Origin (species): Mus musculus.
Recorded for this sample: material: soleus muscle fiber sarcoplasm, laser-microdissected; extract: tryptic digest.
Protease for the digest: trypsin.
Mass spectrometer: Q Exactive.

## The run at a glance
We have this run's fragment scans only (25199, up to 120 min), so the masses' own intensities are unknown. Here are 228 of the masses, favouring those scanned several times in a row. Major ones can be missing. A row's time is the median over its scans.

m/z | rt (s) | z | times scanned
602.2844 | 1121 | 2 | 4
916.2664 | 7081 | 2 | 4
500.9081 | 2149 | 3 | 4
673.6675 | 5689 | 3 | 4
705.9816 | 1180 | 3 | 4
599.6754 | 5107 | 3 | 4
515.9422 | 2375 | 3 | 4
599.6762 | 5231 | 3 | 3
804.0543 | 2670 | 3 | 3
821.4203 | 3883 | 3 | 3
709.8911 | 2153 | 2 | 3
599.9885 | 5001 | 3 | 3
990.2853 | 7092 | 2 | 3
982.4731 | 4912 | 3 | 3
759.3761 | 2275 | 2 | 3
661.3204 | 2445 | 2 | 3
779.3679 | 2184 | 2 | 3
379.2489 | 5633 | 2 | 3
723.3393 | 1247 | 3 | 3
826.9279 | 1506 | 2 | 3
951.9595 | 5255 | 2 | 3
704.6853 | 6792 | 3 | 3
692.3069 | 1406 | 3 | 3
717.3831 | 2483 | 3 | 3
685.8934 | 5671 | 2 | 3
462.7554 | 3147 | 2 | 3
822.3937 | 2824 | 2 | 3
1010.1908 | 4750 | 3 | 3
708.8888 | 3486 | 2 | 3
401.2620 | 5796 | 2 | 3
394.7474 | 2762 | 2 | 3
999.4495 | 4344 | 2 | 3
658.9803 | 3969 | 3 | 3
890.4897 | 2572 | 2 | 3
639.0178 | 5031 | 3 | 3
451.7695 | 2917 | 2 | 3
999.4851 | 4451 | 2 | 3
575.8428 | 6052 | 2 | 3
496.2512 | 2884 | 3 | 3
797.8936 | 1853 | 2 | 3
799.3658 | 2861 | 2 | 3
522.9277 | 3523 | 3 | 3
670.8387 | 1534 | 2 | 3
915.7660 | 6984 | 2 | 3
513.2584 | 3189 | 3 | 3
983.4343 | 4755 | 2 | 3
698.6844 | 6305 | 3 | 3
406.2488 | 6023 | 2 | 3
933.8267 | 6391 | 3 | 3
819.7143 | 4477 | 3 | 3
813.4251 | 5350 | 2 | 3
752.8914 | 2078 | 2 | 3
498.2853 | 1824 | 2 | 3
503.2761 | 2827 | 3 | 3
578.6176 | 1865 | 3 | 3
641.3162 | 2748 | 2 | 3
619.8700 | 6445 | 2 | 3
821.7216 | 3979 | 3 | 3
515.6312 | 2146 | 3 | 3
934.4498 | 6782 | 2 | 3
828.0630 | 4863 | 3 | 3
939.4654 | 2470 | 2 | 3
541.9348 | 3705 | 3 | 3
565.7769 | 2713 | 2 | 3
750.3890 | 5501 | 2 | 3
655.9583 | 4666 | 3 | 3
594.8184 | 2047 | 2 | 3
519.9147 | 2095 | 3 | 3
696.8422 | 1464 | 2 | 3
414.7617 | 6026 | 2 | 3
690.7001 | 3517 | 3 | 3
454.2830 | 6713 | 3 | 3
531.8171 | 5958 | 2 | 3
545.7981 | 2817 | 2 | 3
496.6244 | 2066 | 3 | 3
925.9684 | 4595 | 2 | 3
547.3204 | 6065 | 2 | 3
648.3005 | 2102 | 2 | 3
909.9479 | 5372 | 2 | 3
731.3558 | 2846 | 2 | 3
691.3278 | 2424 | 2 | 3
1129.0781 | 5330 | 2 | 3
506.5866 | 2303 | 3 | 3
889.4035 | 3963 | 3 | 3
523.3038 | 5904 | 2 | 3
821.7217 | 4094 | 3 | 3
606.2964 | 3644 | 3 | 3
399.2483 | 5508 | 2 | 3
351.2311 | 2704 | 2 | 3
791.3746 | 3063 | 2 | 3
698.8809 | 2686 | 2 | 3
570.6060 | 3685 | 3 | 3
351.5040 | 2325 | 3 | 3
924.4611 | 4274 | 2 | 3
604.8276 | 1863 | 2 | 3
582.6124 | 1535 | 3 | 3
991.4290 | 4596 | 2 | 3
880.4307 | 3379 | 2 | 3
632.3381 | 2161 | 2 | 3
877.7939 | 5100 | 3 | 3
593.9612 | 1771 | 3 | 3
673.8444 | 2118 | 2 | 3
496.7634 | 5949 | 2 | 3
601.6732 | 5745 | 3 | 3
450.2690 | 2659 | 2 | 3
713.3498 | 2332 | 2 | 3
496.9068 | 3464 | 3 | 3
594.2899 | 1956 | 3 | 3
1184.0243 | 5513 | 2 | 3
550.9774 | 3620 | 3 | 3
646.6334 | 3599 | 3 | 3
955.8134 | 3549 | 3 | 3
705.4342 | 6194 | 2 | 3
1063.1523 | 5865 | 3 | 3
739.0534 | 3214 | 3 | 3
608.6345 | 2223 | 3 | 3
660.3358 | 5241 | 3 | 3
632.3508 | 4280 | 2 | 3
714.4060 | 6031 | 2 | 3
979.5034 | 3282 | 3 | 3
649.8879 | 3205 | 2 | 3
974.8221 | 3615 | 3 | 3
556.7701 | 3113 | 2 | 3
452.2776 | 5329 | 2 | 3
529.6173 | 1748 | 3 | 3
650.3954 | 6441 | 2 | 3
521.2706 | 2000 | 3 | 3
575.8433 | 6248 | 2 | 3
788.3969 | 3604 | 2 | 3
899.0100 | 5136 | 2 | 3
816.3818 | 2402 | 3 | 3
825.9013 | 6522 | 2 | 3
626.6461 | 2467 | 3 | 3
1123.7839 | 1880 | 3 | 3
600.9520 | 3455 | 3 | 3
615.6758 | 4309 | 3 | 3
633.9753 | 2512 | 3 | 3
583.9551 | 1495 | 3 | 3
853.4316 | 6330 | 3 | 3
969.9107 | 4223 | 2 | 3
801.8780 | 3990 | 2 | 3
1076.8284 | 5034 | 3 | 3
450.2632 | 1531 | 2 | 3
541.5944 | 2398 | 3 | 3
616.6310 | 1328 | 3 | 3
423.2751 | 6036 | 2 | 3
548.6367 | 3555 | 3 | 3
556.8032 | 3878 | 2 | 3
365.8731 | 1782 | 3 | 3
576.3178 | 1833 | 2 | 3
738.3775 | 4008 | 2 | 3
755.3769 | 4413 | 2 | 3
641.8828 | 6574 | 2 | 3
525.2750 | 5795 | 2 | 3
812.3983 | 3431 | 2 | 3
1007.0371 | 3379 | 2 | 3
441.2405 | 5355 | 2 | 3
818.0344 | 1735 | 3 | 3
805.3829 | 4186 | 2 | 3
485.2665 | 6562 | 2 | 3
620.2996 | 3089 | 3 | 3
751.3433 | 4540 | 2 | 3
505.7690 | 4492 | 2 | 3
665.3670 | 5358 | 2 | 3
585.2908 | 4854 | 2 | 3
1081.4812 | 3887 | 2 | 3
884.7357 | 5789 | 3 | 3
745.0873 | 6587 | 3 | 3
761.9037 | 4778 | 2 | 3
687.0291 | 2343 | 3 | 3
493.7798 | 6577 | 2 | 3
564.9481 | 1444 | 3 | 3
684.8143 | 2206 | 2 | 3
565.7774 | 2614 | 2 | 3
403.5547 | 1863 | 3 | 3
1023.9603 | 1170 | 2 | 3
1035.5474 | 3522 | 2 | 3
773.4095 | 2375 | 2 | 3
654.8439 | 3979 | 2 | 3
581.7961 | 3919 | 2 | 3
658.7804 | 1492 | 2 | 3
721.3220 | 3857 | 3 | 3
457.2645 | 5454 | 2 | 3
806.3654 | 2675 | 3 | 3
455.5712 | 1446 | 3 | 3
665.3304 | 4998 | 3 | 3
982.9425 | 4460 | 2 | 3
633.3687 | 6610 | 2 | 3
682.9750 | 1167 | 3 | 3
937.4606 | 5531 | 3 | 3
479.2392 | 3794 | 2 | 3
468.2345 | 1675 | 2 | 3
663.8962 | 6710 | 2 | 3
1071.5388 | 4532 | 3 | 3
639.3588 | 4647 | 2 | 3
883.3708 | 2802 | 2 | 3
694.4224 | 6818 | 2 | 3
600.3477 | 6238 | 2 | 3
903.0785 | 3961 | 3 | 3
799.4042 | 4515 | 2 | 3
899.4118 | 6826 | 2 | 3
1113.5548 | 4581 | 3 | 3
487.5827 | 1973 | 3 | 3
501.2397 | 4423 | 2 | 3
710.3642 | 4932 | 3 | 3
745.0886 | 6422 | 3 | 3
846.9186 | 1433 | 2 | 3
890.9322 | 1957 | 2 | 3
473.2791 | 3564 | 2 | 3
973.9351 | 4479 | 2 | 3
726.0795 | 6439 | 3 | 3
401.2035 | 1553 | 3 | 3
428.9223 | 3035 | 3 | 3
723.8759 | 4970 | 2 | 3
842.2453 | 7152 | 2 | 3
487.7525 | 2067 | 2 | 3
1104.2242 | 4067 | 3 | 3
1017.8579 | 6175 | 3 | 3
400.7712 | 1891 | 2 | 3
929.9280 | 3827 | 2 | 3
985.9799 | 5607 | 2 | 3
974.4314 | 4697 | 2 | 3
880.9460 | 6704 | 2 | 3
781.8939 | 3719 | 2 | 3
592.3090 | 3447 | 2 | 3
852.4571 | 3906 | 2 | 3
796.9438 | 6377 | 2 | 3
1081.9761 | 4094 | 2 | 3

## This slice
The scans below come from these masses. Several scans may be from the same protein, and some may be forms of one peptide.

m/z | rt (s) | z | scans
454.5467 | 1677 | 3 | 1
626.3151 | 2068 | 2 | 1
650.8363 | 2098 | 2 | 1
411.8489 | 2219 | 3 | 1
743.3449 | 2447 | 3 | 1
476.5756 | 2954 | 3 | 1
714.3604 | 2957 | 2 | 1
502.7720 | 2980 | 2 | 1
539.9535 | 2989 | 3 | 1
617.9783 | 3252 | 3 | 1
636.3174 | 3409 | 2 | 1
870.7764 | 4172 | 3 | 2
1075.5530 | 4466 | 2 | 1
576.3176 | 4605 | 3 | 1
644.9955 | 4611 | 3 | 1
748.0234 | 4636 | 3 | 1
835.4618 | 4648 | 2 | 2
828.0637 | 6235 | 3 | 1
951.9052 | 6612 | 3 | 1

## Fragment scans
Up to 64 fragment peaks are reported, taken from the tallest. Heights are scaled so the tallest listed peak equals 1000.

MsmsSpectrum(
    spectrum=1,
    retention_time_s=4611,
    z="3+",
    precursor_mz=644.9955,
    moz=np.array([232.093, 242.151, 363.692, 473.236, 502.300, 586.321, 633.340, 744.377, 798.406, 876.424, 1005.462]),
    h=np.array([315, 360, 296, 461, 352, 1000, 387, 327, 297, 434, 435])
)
Peptide call: [+57.0215]-SSIQITGALEDQMNQLK - leaning
Source protein: Alpha-actinin-2 (Actn2, Q9JI91), if the peptide is right
Ions assigned: 502.30 (y4+), 633.34 (y5+ +M), 876.42 (y7+ +DQ), 1005.46 (y8+ +E), 232.09 (b2+ +[+57.0215]-SS), 473.24 (b4+ +IQ), 586.32 (b5+ +I), 798.41 (b8-NH3+), 242.15 (IQ internal)

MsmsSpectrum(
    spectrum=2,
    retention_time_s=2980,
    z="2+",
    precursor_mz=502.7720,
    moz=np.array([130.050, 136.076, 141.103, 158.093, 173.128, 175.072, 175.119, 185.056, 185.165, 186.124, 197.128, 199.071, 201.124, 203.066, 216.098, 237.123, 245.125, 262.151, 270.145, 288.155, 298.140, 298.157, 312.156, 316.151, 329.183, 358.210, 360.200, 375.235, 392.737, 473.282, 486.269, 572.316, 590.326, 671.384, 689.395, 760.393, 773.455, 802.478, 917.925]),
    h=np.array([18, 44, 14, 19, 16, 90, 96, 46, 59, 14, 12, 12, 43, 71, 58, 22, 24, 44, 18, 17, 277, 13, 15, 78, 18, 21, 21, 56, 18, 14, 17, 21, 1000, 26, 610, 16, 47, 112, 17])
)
Peptide call: DSLVSQLSR - confident
Source protein: Myosin-1 (Myh1, Q5SX40)
Ions assigned: 175.12 (y1+ +R), 262.15 (y2+ +S), 375.24 (y3+ +L), 590.33 (y5+ +SQ), 689.40 (y6+ +V), 802.48 (y7+ +L), 203.07 (b2+ +DS), 316.15 (b3+ +L), 158.09 (y1-NH3+), 245.13 (y2-NH3+), 358.21 (y3-NH3+), 486.27 (y4-NH3+), 572.32 (y5-H2O+), 671.38 (y6-H2O+), 392.74 (y7-H2O++), 185.06 (b2-H2O+), 298.14 (b3-H2O+), 175.07 (a2+), 288.16 (a3+), 173.13 (SL-CO internal), 201.12 (SL internal), 216.10 (SQ internal), 329.18 (SQL internal)

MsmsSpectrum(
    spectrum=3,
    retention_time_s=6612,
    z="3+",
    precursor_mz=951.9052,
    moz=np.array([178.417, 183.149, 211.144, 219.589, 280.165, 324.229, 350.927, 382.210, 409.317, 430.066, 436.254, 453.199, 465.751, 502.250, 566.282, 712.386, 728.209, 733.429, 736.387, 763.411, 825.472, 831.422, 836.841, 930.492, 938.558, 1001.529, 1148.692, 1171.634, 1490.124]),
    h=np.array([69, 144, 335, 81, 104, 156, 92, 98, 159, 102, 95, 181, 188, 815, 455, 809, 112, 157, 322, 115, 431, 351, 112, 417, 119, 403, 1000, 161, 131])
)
Peptide call: unknown

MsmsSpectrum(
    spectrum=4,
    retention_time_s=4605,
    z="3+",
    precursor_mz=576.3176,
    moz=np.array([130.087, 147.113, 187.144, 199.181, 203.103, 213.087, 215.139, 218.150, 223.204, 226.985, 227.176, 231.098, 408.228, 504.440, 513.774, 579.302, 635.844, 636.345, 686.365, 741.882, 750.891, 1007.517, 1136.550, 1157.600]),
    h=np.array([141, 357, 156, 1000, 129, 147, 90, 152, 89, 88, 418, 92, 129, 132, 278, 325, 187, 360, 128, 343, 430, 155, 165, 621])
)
Peptide call: LLETIDQLH[+57.0215]LEFAK - doubtful / LLETIDQLHLE[+57.0215]FAK - doubtful
Source protein: Alpha-actinin-2 (Actn2, Q9JI91), if the peptide is right
Ions assigned (first sequence): 147.11 (y1+ +K), 218.15 (y2+ +A), 1157.60 (y9+), 579.30 (y9++), 635.84 (y10++ +I), 686.37 (y11++ +T), 750.89 (y12++ +E), 227.18 (b2+ +LL), 130.09 (y1-NH3+), 741.88 (y12-H2O++), 199.18 (a2+), 187.14 (TI-CO internal), 203.10 (ET-CO internal), 213.09 (ET-H2O internal), 215.14 (TI internal), 231.10 (ET internal)

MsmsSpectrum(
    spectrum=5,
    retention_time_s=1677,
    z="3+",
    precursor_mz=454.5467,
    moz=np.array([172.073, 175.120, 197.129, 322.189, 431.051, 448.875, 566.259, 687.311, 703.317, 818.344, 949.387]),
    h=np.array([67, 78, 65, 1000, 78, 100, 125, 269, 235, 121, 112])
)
Peptide call: KNGLMDHEDFR - confident
Source protein: Alpha-actinin-2 (Actn2, Q9JI91)
Ions assigned: 175.12 (y1+ +R), 322.19 (y2+ +F), 566.26 (y4+ +ED), 703.32 (y5+ +H), 818.34 (y6+ +D), 949.39 (y7+ +M), 448.88 (p-NH3+++), 172.07 (NG internal)

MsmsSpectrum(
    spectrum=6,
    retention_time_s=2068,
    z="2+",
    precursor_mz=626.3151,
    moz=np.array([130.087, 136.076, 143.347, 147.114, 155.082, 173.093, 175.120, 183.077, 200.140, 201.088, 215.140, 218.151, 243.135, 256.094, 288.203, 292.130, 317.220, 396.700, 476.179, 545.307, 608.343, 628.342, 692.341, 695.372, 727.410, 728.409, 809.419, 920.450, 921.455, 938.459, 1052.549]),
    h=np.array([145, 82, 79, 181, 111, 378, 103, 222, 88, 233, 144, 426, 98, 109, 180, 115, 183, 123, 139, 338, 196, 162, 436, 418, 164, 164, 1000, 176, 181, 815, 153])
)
Peptide call: EAIENSYQVAK - confident
Source protein: Carnitine O-palmitoyltransferase 1, muscle isoform (Cpt1b, Q924X2)
Ions assigned: 147.11 (y1+ +K), 218.15 (y2+ +A), 317.22 (y3+ +V), 608.34 (y5+ +YQ), 695.37 (y6+ +S), 809.42 (y7+ +N), 938.46 (y8+ +E), 201.09 (b2+ +EA), 130.09 (y1-NH3+), 200.14 (y2-H2O+), 396.70 (y7-NH3++), 920.45 (y8-H2O+), 183.08 (b2-H2O+), 173.09 (a2+), 215.14 (IE-CO internal), 243.14 (IE internal), 292.13 (YQ internal), 136.08 (Imm-Y), 921.46 (y8-H2O+ iso1)

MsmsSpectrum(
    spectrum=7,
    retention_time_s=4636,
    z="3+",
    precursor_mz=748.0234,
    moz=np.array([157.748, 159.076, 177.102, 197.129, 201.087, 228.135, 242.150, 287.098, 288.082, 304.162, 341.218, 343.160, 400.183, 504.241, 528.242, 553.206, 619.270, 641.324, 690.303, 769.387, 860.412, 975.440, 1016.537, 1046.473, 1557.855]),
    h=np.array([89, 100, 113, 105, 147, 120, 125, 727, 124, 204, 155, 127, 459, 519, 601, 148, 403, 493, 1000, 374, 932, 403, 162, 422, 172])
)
Peptide call: [+57.0215]-NDLQLQVQAEADGLADAEER - leaning
Source protein: Myosin-4 (Myh4, Q5SX39), if the peptide is right
Ions assigned: 304.16 (y2+ +ER), 504.24 (y4+ +AE), 619.27 (y5+ +D), 690.30 (y6+ +A), 860.41 (y8+ +GL), 975.44 (y9+ +D), 1046.47 (y10+ +A), 287.10 (b2+ +[+57.0215]-ND), 400.18 (b3+ +L), 528.24 (b4+ +Q), 641.32 (b5+ +L), 769.39 (b6+ +Q), 201.09 (AE internal), 228.14 (QV internal), 242.15 (LQ internal), 341.22 (LQV internal)

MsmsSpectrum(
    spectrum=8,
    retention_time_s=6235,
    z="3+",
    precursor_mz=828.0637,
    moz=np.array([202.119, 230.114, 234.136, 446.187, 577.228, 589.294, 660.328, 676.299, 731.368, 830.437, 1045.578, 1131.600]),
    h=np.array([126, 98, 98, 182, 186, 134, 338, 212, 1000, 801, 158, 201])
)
Peptide call: [+57.0215]-TASEMVLADDNFSTIVAAVEEGR - tentative
Source protein: Sarcoplasmic/endoplasmic reticulum calcium ATPase 1 (Atp2a1, Q8R429) (or a close relative), if the peptide is right
Ions assigned: 589.29 (y5+), 660.33 (y6+ +A), 731.37 (y7+ +A), 830.44 (y8+ +V), 1131.60 (y11+ +STI), 230.11 (b2+ +[+57.0215]-TA), 446.19 (b4+ +SE), 577.23 (b5+ +M), 676.30 (b6+ +V), 202.12 (a2+)

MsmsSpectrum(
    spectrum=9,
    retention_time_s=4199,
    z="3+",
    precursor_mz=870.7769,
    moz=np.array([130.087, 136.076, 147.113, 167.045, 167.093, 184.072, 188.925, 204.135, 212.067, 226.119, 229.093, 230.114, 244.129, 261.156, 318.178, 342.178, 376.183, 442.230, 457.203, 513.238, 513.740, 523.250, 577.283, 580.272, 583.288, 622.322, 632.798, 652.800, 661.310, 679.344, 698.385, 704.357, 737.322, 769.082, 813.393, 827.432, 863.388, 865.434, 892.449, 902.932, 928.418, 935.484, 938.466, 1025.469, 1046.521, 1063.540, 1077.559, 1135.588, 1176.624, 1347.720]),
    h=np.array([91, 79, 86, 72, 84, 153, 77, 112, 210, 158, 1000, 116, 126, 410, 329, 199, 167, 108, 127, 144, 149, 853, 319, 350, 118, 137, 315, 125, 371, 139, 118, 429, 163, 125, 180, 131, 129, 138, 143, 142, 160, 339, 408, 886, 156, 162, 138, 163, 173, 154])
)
Peptide call: NNIDKLEGDH[+57.0215]QLIQEALVFDNK - leaning / NNIDKLEGD[+57.0215]HQLIQEALVFDNK - doubtful
Source protein: Alpha-actinin-2 (Actn2, Q9JI91), if the peptide is right
Ions assigned (first sequence): 147.11 (y1+ +K), 261.16 (y2+ +N), 376.18 (y3+ +D), 523.25 (y4+ +F), 622.32 (y5+ +V), 935.48 (y8+ +EAL), 1063.54 (y9+ +Q), 1176.62 (y10+ +I), 892.45 (y15++), 1077.56 (y18++ +KLE), 229.09 (b2+ +NN), 342.18 (b3+ +I), 457.20 (b4+ +D), 698.39 (b6+ +KL), 827.43 (b7+ +E), 661.31 (b11++), 902.93 (b15++), 938.47 (b16++ +A), 130.09 (y1-NH3+), 244.13 (y2-NH3+), 1046.52 (y9-NH3+), 212.07 (b2-NH3+), 652.80 (b11-NH3++), 442.23 (IQEA internal)

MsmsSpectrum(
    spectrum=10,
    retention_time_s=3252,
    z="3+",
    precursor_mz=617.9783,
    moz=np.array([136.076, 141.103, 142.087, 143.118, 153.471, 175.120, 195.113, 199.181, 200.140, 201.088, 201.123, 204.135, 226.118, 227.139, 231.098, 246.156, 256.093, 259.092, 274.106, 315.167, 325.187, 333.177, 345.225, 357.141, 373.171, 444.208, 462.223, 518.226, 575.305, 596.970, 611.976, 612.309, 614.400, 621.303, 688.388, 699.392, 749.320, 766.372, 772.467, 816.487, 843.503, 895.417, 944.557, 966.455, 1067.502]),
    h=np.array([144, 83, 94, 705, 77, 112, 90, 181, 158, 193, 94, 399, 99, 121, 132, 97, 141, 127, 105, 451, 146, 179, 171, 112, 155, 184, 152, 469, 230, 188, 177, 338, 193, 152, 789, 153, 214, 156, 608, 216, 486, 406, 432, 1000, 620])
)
Peptide call: EDKYEEEIKLLEEK[+57.0215] - tentative
Source protein: Tropomyosin beta chain (Tpm2, P58774), if the peptide is right
Ions assigned: 204.14 (y1+ +K[+57.0215]), 333.18 (y2+ +E), 462.22 (y3+ +E), 575.31 (y4+ +L), 688.39 (y5+ +L), 816.49 (y6+ +K), 373.17 (b3+ +EDK), 315.17 (y2-H2O+), 444.21 (y3-H2O+), 518.23 (b4-H2O+), 611.98 (p-H2O+++), 612.31 (p-NH3+++), 136.08 (Imm-Y)

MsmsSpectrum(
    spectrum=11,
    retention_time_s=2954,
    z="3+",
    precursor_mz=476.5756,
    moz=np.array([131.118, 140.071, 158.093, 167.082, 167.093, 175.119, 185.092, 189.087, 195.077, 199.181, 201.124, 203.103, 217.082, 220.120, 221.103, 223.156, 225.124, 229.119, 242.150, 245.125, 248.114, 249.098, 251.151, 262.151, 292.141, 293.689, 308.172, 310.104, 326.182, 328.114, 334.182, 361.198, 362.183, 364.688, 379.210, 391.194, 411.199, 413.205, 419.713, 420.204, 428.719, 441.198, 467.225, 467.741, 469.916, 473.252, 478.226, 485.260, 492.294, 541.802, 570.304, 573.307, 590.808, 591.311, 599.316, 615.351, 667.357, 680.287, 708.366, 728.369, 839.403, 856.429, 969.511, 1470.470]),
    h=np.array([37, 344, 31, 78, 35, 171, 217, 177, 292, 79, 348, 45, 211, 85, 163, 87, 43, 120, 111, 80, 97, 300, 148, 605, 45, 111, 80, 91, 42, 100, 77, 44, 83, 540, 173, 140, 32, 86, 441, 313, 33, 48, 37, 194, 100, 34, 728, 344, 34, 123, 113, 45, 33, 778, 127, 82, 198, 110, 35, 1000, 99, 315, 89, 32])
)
Peptide call: ETDLLQHLSESR - confident
Source protein: Carnitine O-palmitoyltransferase 1, muscle isoform (Cpt1b, Q924X2)
Ions assigned: 175.12 (y1+ +R), 262.15 (y2+ +S), 391.19 (y3+ +E), 478.23 (y4+ +S), 591.31 (y5+ +L), 728.37 (y6+ +H), 364.69 (y6++), 856.43 (y7+ +Q), 428.72 (y7++), 969.51 (y8+ +L), 485.26 (y8++), 541.80 (y9++ +L), 599.32 (y10++ +D), 158.09 (y1-NH3+), 245.13 (y2-NH3+), 839.40 (y7-NH3+), 419.71 (y7-H2O++), 420.20 (y7-NH3++), 590.81 (y10-NH3++), 328.11 (b3-H2O+), 441.20 (b4-H2O+), 203.10 (a2+), 189.09 (TD-CO internal), 201.12 (LS internal), 217.08 (TD internal), 223.16 (HL-CO internal), 229.12 (DL internal), 242.15 (LQ internal), 251.15 (HL internal), 379.21 (LQH internal), 467.23 (HLSE internal), 492.29 (LLQH internal)

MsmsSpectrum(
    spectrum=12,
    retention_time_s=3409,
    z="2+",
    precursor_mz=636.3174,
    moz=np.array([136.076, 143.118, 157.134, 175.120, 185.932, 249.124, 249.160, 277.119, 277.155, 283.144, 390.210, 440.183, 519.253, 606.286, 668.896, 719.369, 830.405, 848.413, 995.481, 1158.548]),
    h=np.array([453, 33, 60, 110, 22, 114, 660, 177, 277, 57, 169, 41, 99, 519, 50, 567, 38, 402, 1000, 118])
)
Peptide call: IYFEISETNR - confident
Source protein: Ryanodine receptor 1 (Ryr1, E9PZQ0)
Ions assigned: 175.12 (y1+ +R), 390.21 (y3+ +TN), 519.25 (y4+ +E), 606.29 (y5+ +S), 719.37 (y6+ +I), 848.41 (y7+ +E), 995.48 (y8+ +F), 1158.55 (y9+ +Y), 277.16 (b2+ +IY), 830.41 (y7-H2O+), 249.16 (a2+), 249.12 (FE-CO internal), 277.12 (FE internal), 440.18 (YFE internal), 136.08 (Imm-Y)

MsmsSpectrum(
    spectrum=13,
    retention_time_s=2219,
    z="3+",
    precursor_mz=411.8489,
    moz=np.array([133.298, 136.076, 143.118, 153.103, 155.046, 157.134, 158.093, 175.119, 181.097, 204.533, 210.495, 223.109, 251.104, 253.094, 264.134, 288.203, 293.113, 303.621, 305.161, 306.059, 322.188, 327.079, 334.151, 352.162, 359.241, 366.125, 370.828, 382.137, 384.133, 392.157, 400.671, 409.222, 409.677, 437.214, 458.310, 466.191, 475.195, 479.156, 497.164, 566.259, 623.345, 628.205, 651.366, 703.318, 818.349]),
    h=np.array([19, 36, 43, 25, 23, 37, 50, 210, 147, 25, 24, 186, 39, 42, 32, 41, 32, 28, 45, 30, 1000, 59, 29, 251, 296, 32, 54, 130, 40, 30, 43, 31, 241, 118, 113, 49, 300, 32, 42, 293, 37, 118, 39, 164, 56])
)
Relative to scan 5, this peptide measures about 128.09 Da lighter. Recurring here: scan 5's y1+, y2+, y4+, y5+ and y6+.
Peptide call: NGLMDHEDFR - confident
Source protein: Alpha-actinin-2 (Actn2, Q9JI91)
Ions assigned: 175.12 (y1+ +R), 322.19 (y2+ +F), 437.21 (y3+ +D), 566.26 (y4+ +E), 703.32 (y5+ +H), 352.16 (y5++), 818.35 (y6+ +D), 409.68 (y6++), 475.20 (y7++ +M), 158.09 (y1-NH3+), 305.16 (y2-NH3+), 400.67 (y6-H2O++), 466.19 (y7-H2O++), 155.05 (b2-NH3+), 253.09 (DH internal), 382.14 (DHE internal), 384.13 (MDH internal), 497.16 (DHED internal)

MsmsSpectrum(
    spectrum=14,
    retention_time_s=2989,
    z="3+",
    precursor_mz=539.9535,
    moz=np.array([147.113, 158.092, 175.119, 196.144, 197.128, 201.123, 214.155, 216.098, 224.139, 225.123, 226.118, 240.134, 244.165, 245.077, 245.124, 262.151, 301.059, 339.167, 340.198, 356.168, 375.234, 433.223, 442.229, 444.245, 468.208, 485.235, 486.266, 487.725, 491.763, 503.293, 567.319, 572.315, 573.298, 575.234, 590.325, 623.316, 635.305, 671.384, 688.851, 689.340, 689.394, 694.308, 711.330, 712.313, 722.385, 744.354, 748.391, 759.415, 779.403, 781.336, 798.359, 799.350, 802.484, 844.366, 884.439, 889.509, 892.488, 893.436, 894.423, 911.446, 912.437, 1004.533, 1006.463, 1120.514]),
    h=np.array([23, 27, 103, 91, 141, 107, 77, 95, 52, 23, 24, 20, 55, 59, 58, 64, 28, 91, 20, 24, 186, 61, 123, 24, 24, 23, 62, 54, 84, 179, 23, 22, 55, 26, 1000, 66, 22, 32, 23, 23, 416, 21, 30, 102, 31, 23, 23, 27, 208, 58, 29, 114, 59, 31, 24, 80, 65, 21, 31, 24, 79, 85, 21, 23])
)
Compared with scan 2, the neutral mass is about 613.31 Da heavier. Shared peaks include that scan's y1+, y2+, y3+, y5+, y6+ and y7+.
Peptide call: QLDEKDSLVSQLSR - confident
Source protein: Myosin-1 (Myh1, Q5SX40)
Ions assigned: 175.12 (y1+ +R), 262.15 (y2+ +S), 375.23 (y3+ +L), 503.29 (y4+ +Q), 590.33 (y5+ +S), 689.39 (y6+ +V), 802.48 (y7+ +L), 889.51 (y8+ +S), 1004.53 (y9+ +D), 688.85 (y12++ +DEK), 158.09 (y1-NH3+), 245.12 (y2-NH3+), 486.27 (y4-NH3+), 572.32 (y5-H2O+), 573.30 (y5-NH3+), 671.38 (y6-H2O+), 224.14 (b2-H2O+), 225.12 (b2-NH3+), 339.17 (b3-H2O+), 468.21 (b4-H2O+), 711.33 (b6-H2O+), 712.31 (b6-NH3+), 356.17 (b6-H2O++), 798.36 (b7-H2O+), 799.35 (b7-NH3+), 911.45 (b8-H2O+), 912.44 (b8-NH3+), 214.16 (a2+), 201.12 (SL internal), 216.10 (SQ internal), 245.08 (DE internal), 444.25 (KDSL internal)

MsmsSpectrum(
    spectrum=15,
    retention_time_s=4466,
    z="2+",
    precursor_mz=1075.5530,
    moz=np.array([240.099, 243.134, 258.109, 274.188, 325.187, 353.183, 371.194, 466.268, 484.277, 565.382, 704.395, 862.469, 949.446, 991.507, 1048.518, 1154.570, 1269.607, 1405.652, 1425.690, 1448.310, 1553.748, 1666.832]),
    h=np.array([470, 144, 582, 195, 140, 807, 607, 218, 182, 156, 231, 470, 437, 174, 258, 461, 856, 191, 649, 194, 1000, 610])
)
Peptide call: EQILLQK[+27.9949]DYESASLTEVR - fairly confident
Source protein: Alpha-actinin-2 (Actn2, Q9JI91)
Ions assigned: 274.19 (y2+ +VR), 704.40 (y6+), 862.47 (y8+ +SA), 991.51 (y9+ +E), 1154.57 (y10+ +Y), 1269.61 (y11+ +D), 1425.69 (y12+ +K[+27.9949]), 1553.75 (y13+ +Q), 1666.83 (y14+ +L), 258.11 (b2+ +EQ), 371.19 (b3+ +I), 484.28 (b4+ +L), 240.10 (b2-H2O+), 353.18 (b3-H2O+), 466.27 (b4-H2O+)

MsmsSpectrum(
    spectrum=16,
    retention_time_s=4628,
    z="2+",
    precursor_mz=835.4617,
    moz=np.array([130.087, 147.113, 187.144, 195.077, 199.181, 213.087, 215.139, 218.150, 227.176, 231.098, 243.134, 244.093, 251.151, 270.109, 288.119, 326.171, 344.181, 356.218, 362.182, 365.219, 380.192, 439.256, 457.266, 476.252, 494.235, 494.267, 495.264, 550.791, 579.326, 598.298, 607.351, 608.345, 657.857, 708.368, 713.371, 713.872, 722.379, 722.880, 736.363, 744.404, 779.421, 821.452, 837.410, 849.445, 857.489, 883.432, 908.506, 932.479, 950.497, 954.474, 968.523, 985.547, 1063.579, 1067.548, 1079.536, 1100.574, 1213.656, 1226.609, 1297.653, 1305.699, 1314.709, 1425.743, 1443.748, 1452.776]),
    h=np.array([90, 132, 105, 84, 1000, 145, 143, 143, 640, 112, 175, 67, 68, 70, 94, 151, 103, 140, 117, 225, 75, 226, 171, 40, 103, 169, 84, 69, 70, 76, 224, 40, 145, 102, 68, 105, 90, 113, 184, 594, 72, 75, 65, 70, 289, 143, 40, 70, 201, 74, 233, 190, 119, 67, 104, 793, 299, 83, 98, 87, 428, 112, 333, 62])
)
Peptide call: LLETIDQLHLEFAK - confident
Source protein: Alpha-actinin-2 (Actn2, Q9JI91)
Ions assigned: 147.11 (y1+ +K), 218.15 (y2+ +A), 365.22 (y3+ +F), 607.35 (y5+ +LE), 744.40 (y6+ +H), 857.49 (y7+ +L), 985.55 (y8+ +Q), 1100.57 (y9+ +D), 550.79 (y9++), 1213.66 (y10+ +I), 1314.71 (y11+ +T), 657.86 (y11++), 1443.75 (y12+ +E), 722.38 (y12++), 227.18 (b2+ +LL), 356.22 (b3+ +E), 457.27 (b4+ +T), 1063.58 (b9+), 1305.70 (b11+ +LE), 1452.78 (b12+ +F), 130.09 (y1-NH3+), 476.25 (y4-H2O+), 968.52 (y8-NH3+), 1425.74 (y12-H2O+), 713.37 (y12-H2O++), 713.87 (y12-NH3++), 439.26 (b4-H2O+), 908.51 (b8-H2O+), 199.18 (a2+), 187.14 (TI-CO internal), 213.09 (ET-H2O internal), 215.14 (TI internal), 231.10 (ET internal), 243.13 (LE internal), 244.09 (DQ internal), 251.15 (LH internal), 326.17 (LET-H2O internal), 344.18 (LET internal), 362.18 (HLE-H2O internal), 380.19 (HLE internal), 494.24 (DQLH internal), 722.88 (y12++ iso1)

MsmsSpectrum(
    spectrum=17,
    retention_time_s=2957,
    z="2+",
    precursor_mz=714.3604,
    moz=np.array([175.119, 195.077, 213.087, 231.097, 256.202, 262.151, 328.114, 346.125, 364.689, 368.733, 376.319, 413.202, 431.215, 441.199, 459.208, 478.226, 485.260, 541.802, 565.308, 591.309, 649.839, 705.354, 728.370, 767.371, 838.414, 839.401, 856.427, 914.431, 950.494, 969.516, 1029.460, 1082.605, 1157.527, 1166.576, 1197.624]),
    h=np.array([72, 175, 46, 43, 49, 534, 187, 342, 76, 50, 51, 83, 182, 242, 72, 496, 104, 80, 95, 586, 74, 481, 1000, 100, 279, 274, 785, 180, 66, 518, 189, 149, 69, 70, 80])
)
The same neutral mass as scan 11, in a different charge state and at about the same time. Recurring here: scan 11's y4+, y5+, y6+, y6++, y7+, y8+, y8++ and y9++.
Peptide call: ETDLLQHLSESR - confident
Source protein: Carnitine O-palmitoyltransferase 1, muscle isoform (Cpt1b, Q924X2)
Ions assigned: 175.12 (y1+ +R), 262.15 (y2+ +S), 478.23 (y4+ +SE), 591.31 (y5+ +L), 728.37 (y6+ +H), 364.69 (y6++), 856.43 (y7+ +Q), 969.52 (y8+ +L), 485.26 (y8++), 1082.61 (y9+ +L), 541.80 (y9++), 1197.62 (y10+ +D), 649.84 (y11++ +T), 231.10 (b2+ +ET), 346.13 (b3+ +D), 459.21 (b4+ +L), 950.49 (b8+), 1166.58 (b10+ +SE), 838.41 (y7-H2O+), 839.40 (y7-NH3+), 213.09 (b2-H2O+), 328.11 (b3-H2O+), 441.20 (b4-H2O+), 431.22 (a4+), 705.35 (p-H2O++)

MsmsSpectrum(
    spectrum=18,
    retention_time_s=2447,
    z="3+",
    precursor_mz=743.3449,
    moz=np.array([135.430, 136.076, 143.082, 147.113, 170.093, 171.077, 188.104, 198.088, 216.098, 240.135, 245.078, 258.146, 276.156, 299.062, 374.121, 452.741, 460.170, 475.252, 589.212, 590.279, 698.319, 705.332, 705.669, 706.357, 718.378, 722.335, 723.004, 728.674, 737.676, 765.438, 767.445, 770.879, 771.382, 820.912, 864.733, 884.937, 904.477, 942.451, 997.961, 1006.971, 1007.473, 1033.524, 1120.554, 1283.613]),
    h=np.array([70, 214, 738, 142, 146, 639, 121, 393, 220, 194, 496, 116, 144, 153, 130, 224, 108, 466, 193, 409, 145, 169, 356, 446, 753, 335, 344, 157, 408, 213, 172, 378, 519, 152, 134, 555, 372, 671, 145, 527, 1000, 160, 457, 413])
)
Peptide call: [+57.0215]-GTEDEVEKYSESVKDAQEK - leaning
Source protein: Tropomyosin beta chain (Tpm2, P58774), if the peptide is right
Ions assigned: 147.11 (y1+ +K), 276.16 (y2+ +E), 475.25 (y4+ +AQ), 590.28 (y5+ +D), 718.38 (y6+ +K), 904.48 (y8+ +SV), 452.74 (y8++), 1033.52 (y9+ +E), 1120.55 (y10+ +S), 1283.61 (y11+ +Y), 706.36 (y12++ +K), 770.88 (y13++ +E), 884.94 (y15++ +EV), 942.45 (y16++ +D), 1006.97 (y17++ +E), 705.33 (y18+++ +T), 216.10 (b2+ +[+57.0215]-GT), 460.17 (b4+ +ED), 589.21 (b5+ +E), 258.15 (y2-H2O+), 997.96 (y17-H2O++), 198.09 (b2-H2O+), 188.10 (a2+), 737.68 (p-NH3+++), 245.08 (ED internal), 374.12 (EDE internal), 136.08 (Imm-Y), 705.67 (y18+++ iso1), 771.38 (y13++ iso1), 1007.47 (y17++ iso1)

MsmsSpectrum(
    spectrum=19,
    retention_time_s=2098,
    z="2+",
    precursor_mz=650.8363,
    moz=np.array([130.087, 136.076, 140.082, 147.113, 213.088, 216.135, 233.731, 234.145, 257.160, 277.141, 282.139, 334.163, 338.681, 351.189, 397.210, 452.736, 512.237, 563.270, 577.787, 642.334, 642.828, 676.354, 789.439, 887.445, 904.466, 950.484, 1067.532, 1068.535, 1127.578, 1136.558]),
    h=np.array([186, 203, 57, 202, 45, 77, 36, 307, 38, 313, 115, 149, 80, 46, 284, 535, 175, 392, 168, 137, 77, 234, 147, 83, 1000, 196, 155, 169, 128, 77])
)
Peptide call: [+57.0215]-HRPDLIDYSK - leaning / H[+57.0215]RPDLIDYSK - doubtful
Source protein: Alpha-actinin-2 (Actn2, Q9JI91), if the peptide is right
Ions assigned (first sequence): 147.11 (y1+ +K), 234.15 (y2+ +S), 397.21 (y3+ +Y), 512.24 (y4+ +D), 950.48 (y8+), 351.19 (b2+ +[+57.0215]-HR), 563.27 (b4+ +PD), 676.35 (b5+ +L), 338.68 (b5++), 789.44 (b6+ +I), 904.47 (b7+ +D), 452.74 (b7++), 1067.53 (b8+ +Y), 577.79 (b9++ +S), 130.09 (y1-NH3+), 216.14 (y2-H2O+), 334.16 (b2-NH3+), 887.45 (b7-NH3+), 1136.56 (b9-H2O+), 213.09 (PD internal), 136.08 (Imm-Y), 1068.54 (b8+ iso1)

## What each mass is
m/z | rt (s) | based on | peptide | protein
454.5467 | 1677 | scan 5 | KNGLMDHEDFR | Actn2
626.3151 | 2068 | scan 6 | EAIENSYQVAK | Cpt1b
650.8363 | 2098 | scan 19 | [+57.0215]-HRPDLIDYSK (uncertain) | Actn2, if the peptide is right
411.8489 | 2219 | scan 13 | NGLMDHEDFR | Actn2
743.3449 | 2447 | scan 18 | [+57.0215]-GTEDEVEKYSESVKDAQEK (uncertain) | Tpm2, if the peptide is right
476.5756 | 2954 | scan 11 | ETDLLQHLSESR | Cpt1b
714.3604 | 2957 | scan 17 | ETDLLQHLSESR | Cpt1b
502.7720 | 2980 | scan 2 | DSLVSQLSR | Myh1
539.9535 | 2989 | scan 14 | QLDEKDSLVSQLSR | Myh1
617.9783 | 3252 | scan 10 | EDKYEEEIKLLEEK[+57.0215] (only a guess) | Tpm2, if the peptide is right
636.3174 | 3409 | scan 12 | IYFEISETNR | Ryr1
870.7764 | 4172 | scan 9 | NNIDKLEGDH[+57.0215]QLIQEALVFDNK (uncertain) | Actn2, if the peptide is right
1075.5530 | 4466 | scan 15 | EQILLQK[+27.9949]DYESASLTEVR | Actn2
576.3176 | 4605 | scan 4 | LLETIDQLH[+57.0215]LEFAK (only a guess) | Actn2, if the peptide is right
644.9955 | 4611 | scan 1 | [+57.0215]-SSIQITGALEDQMNQLK (uncertain) | Actn2, if the peptide is right
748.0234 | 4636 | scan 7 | [+57.0215]-NDLQLQVQAEADGLADAEER (uncertain) | Myh4, if the peptide is right
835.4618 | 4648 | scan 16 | LLETIDQLHLEFAK | Actn2
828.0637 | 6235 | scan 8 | [+57.0215]-TASEMVLADDNFSTIVAAVEEGR (only a guess) | Atp2a1 (or a close relative), if the peptide is right
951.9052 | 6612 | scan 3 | unknown | -

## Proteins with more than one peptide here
- Scans 2 and 14: 2 peptides of Myosin-1 (Myh1, Q5SX40). These scans cover residues 1297-1310 of its 1942 residues.
- Scans 5, 13, 15 and 16: 4 peptides of Alpha-actinin-2 (Actn2, Q9JI91). These scans cover residues 421-438, 510-523 and 769-779 of its 894 residues. Scans 1, 4, 9 and 19 may belong here too.
- Scans 6, 11 and 17: 2 peptides of Carnitine O-palmitoyltransferase 1, muscle isoform (Cpt1b, Q924X2). These scans cover residues 322-333 and 528-538 of its 772 residues.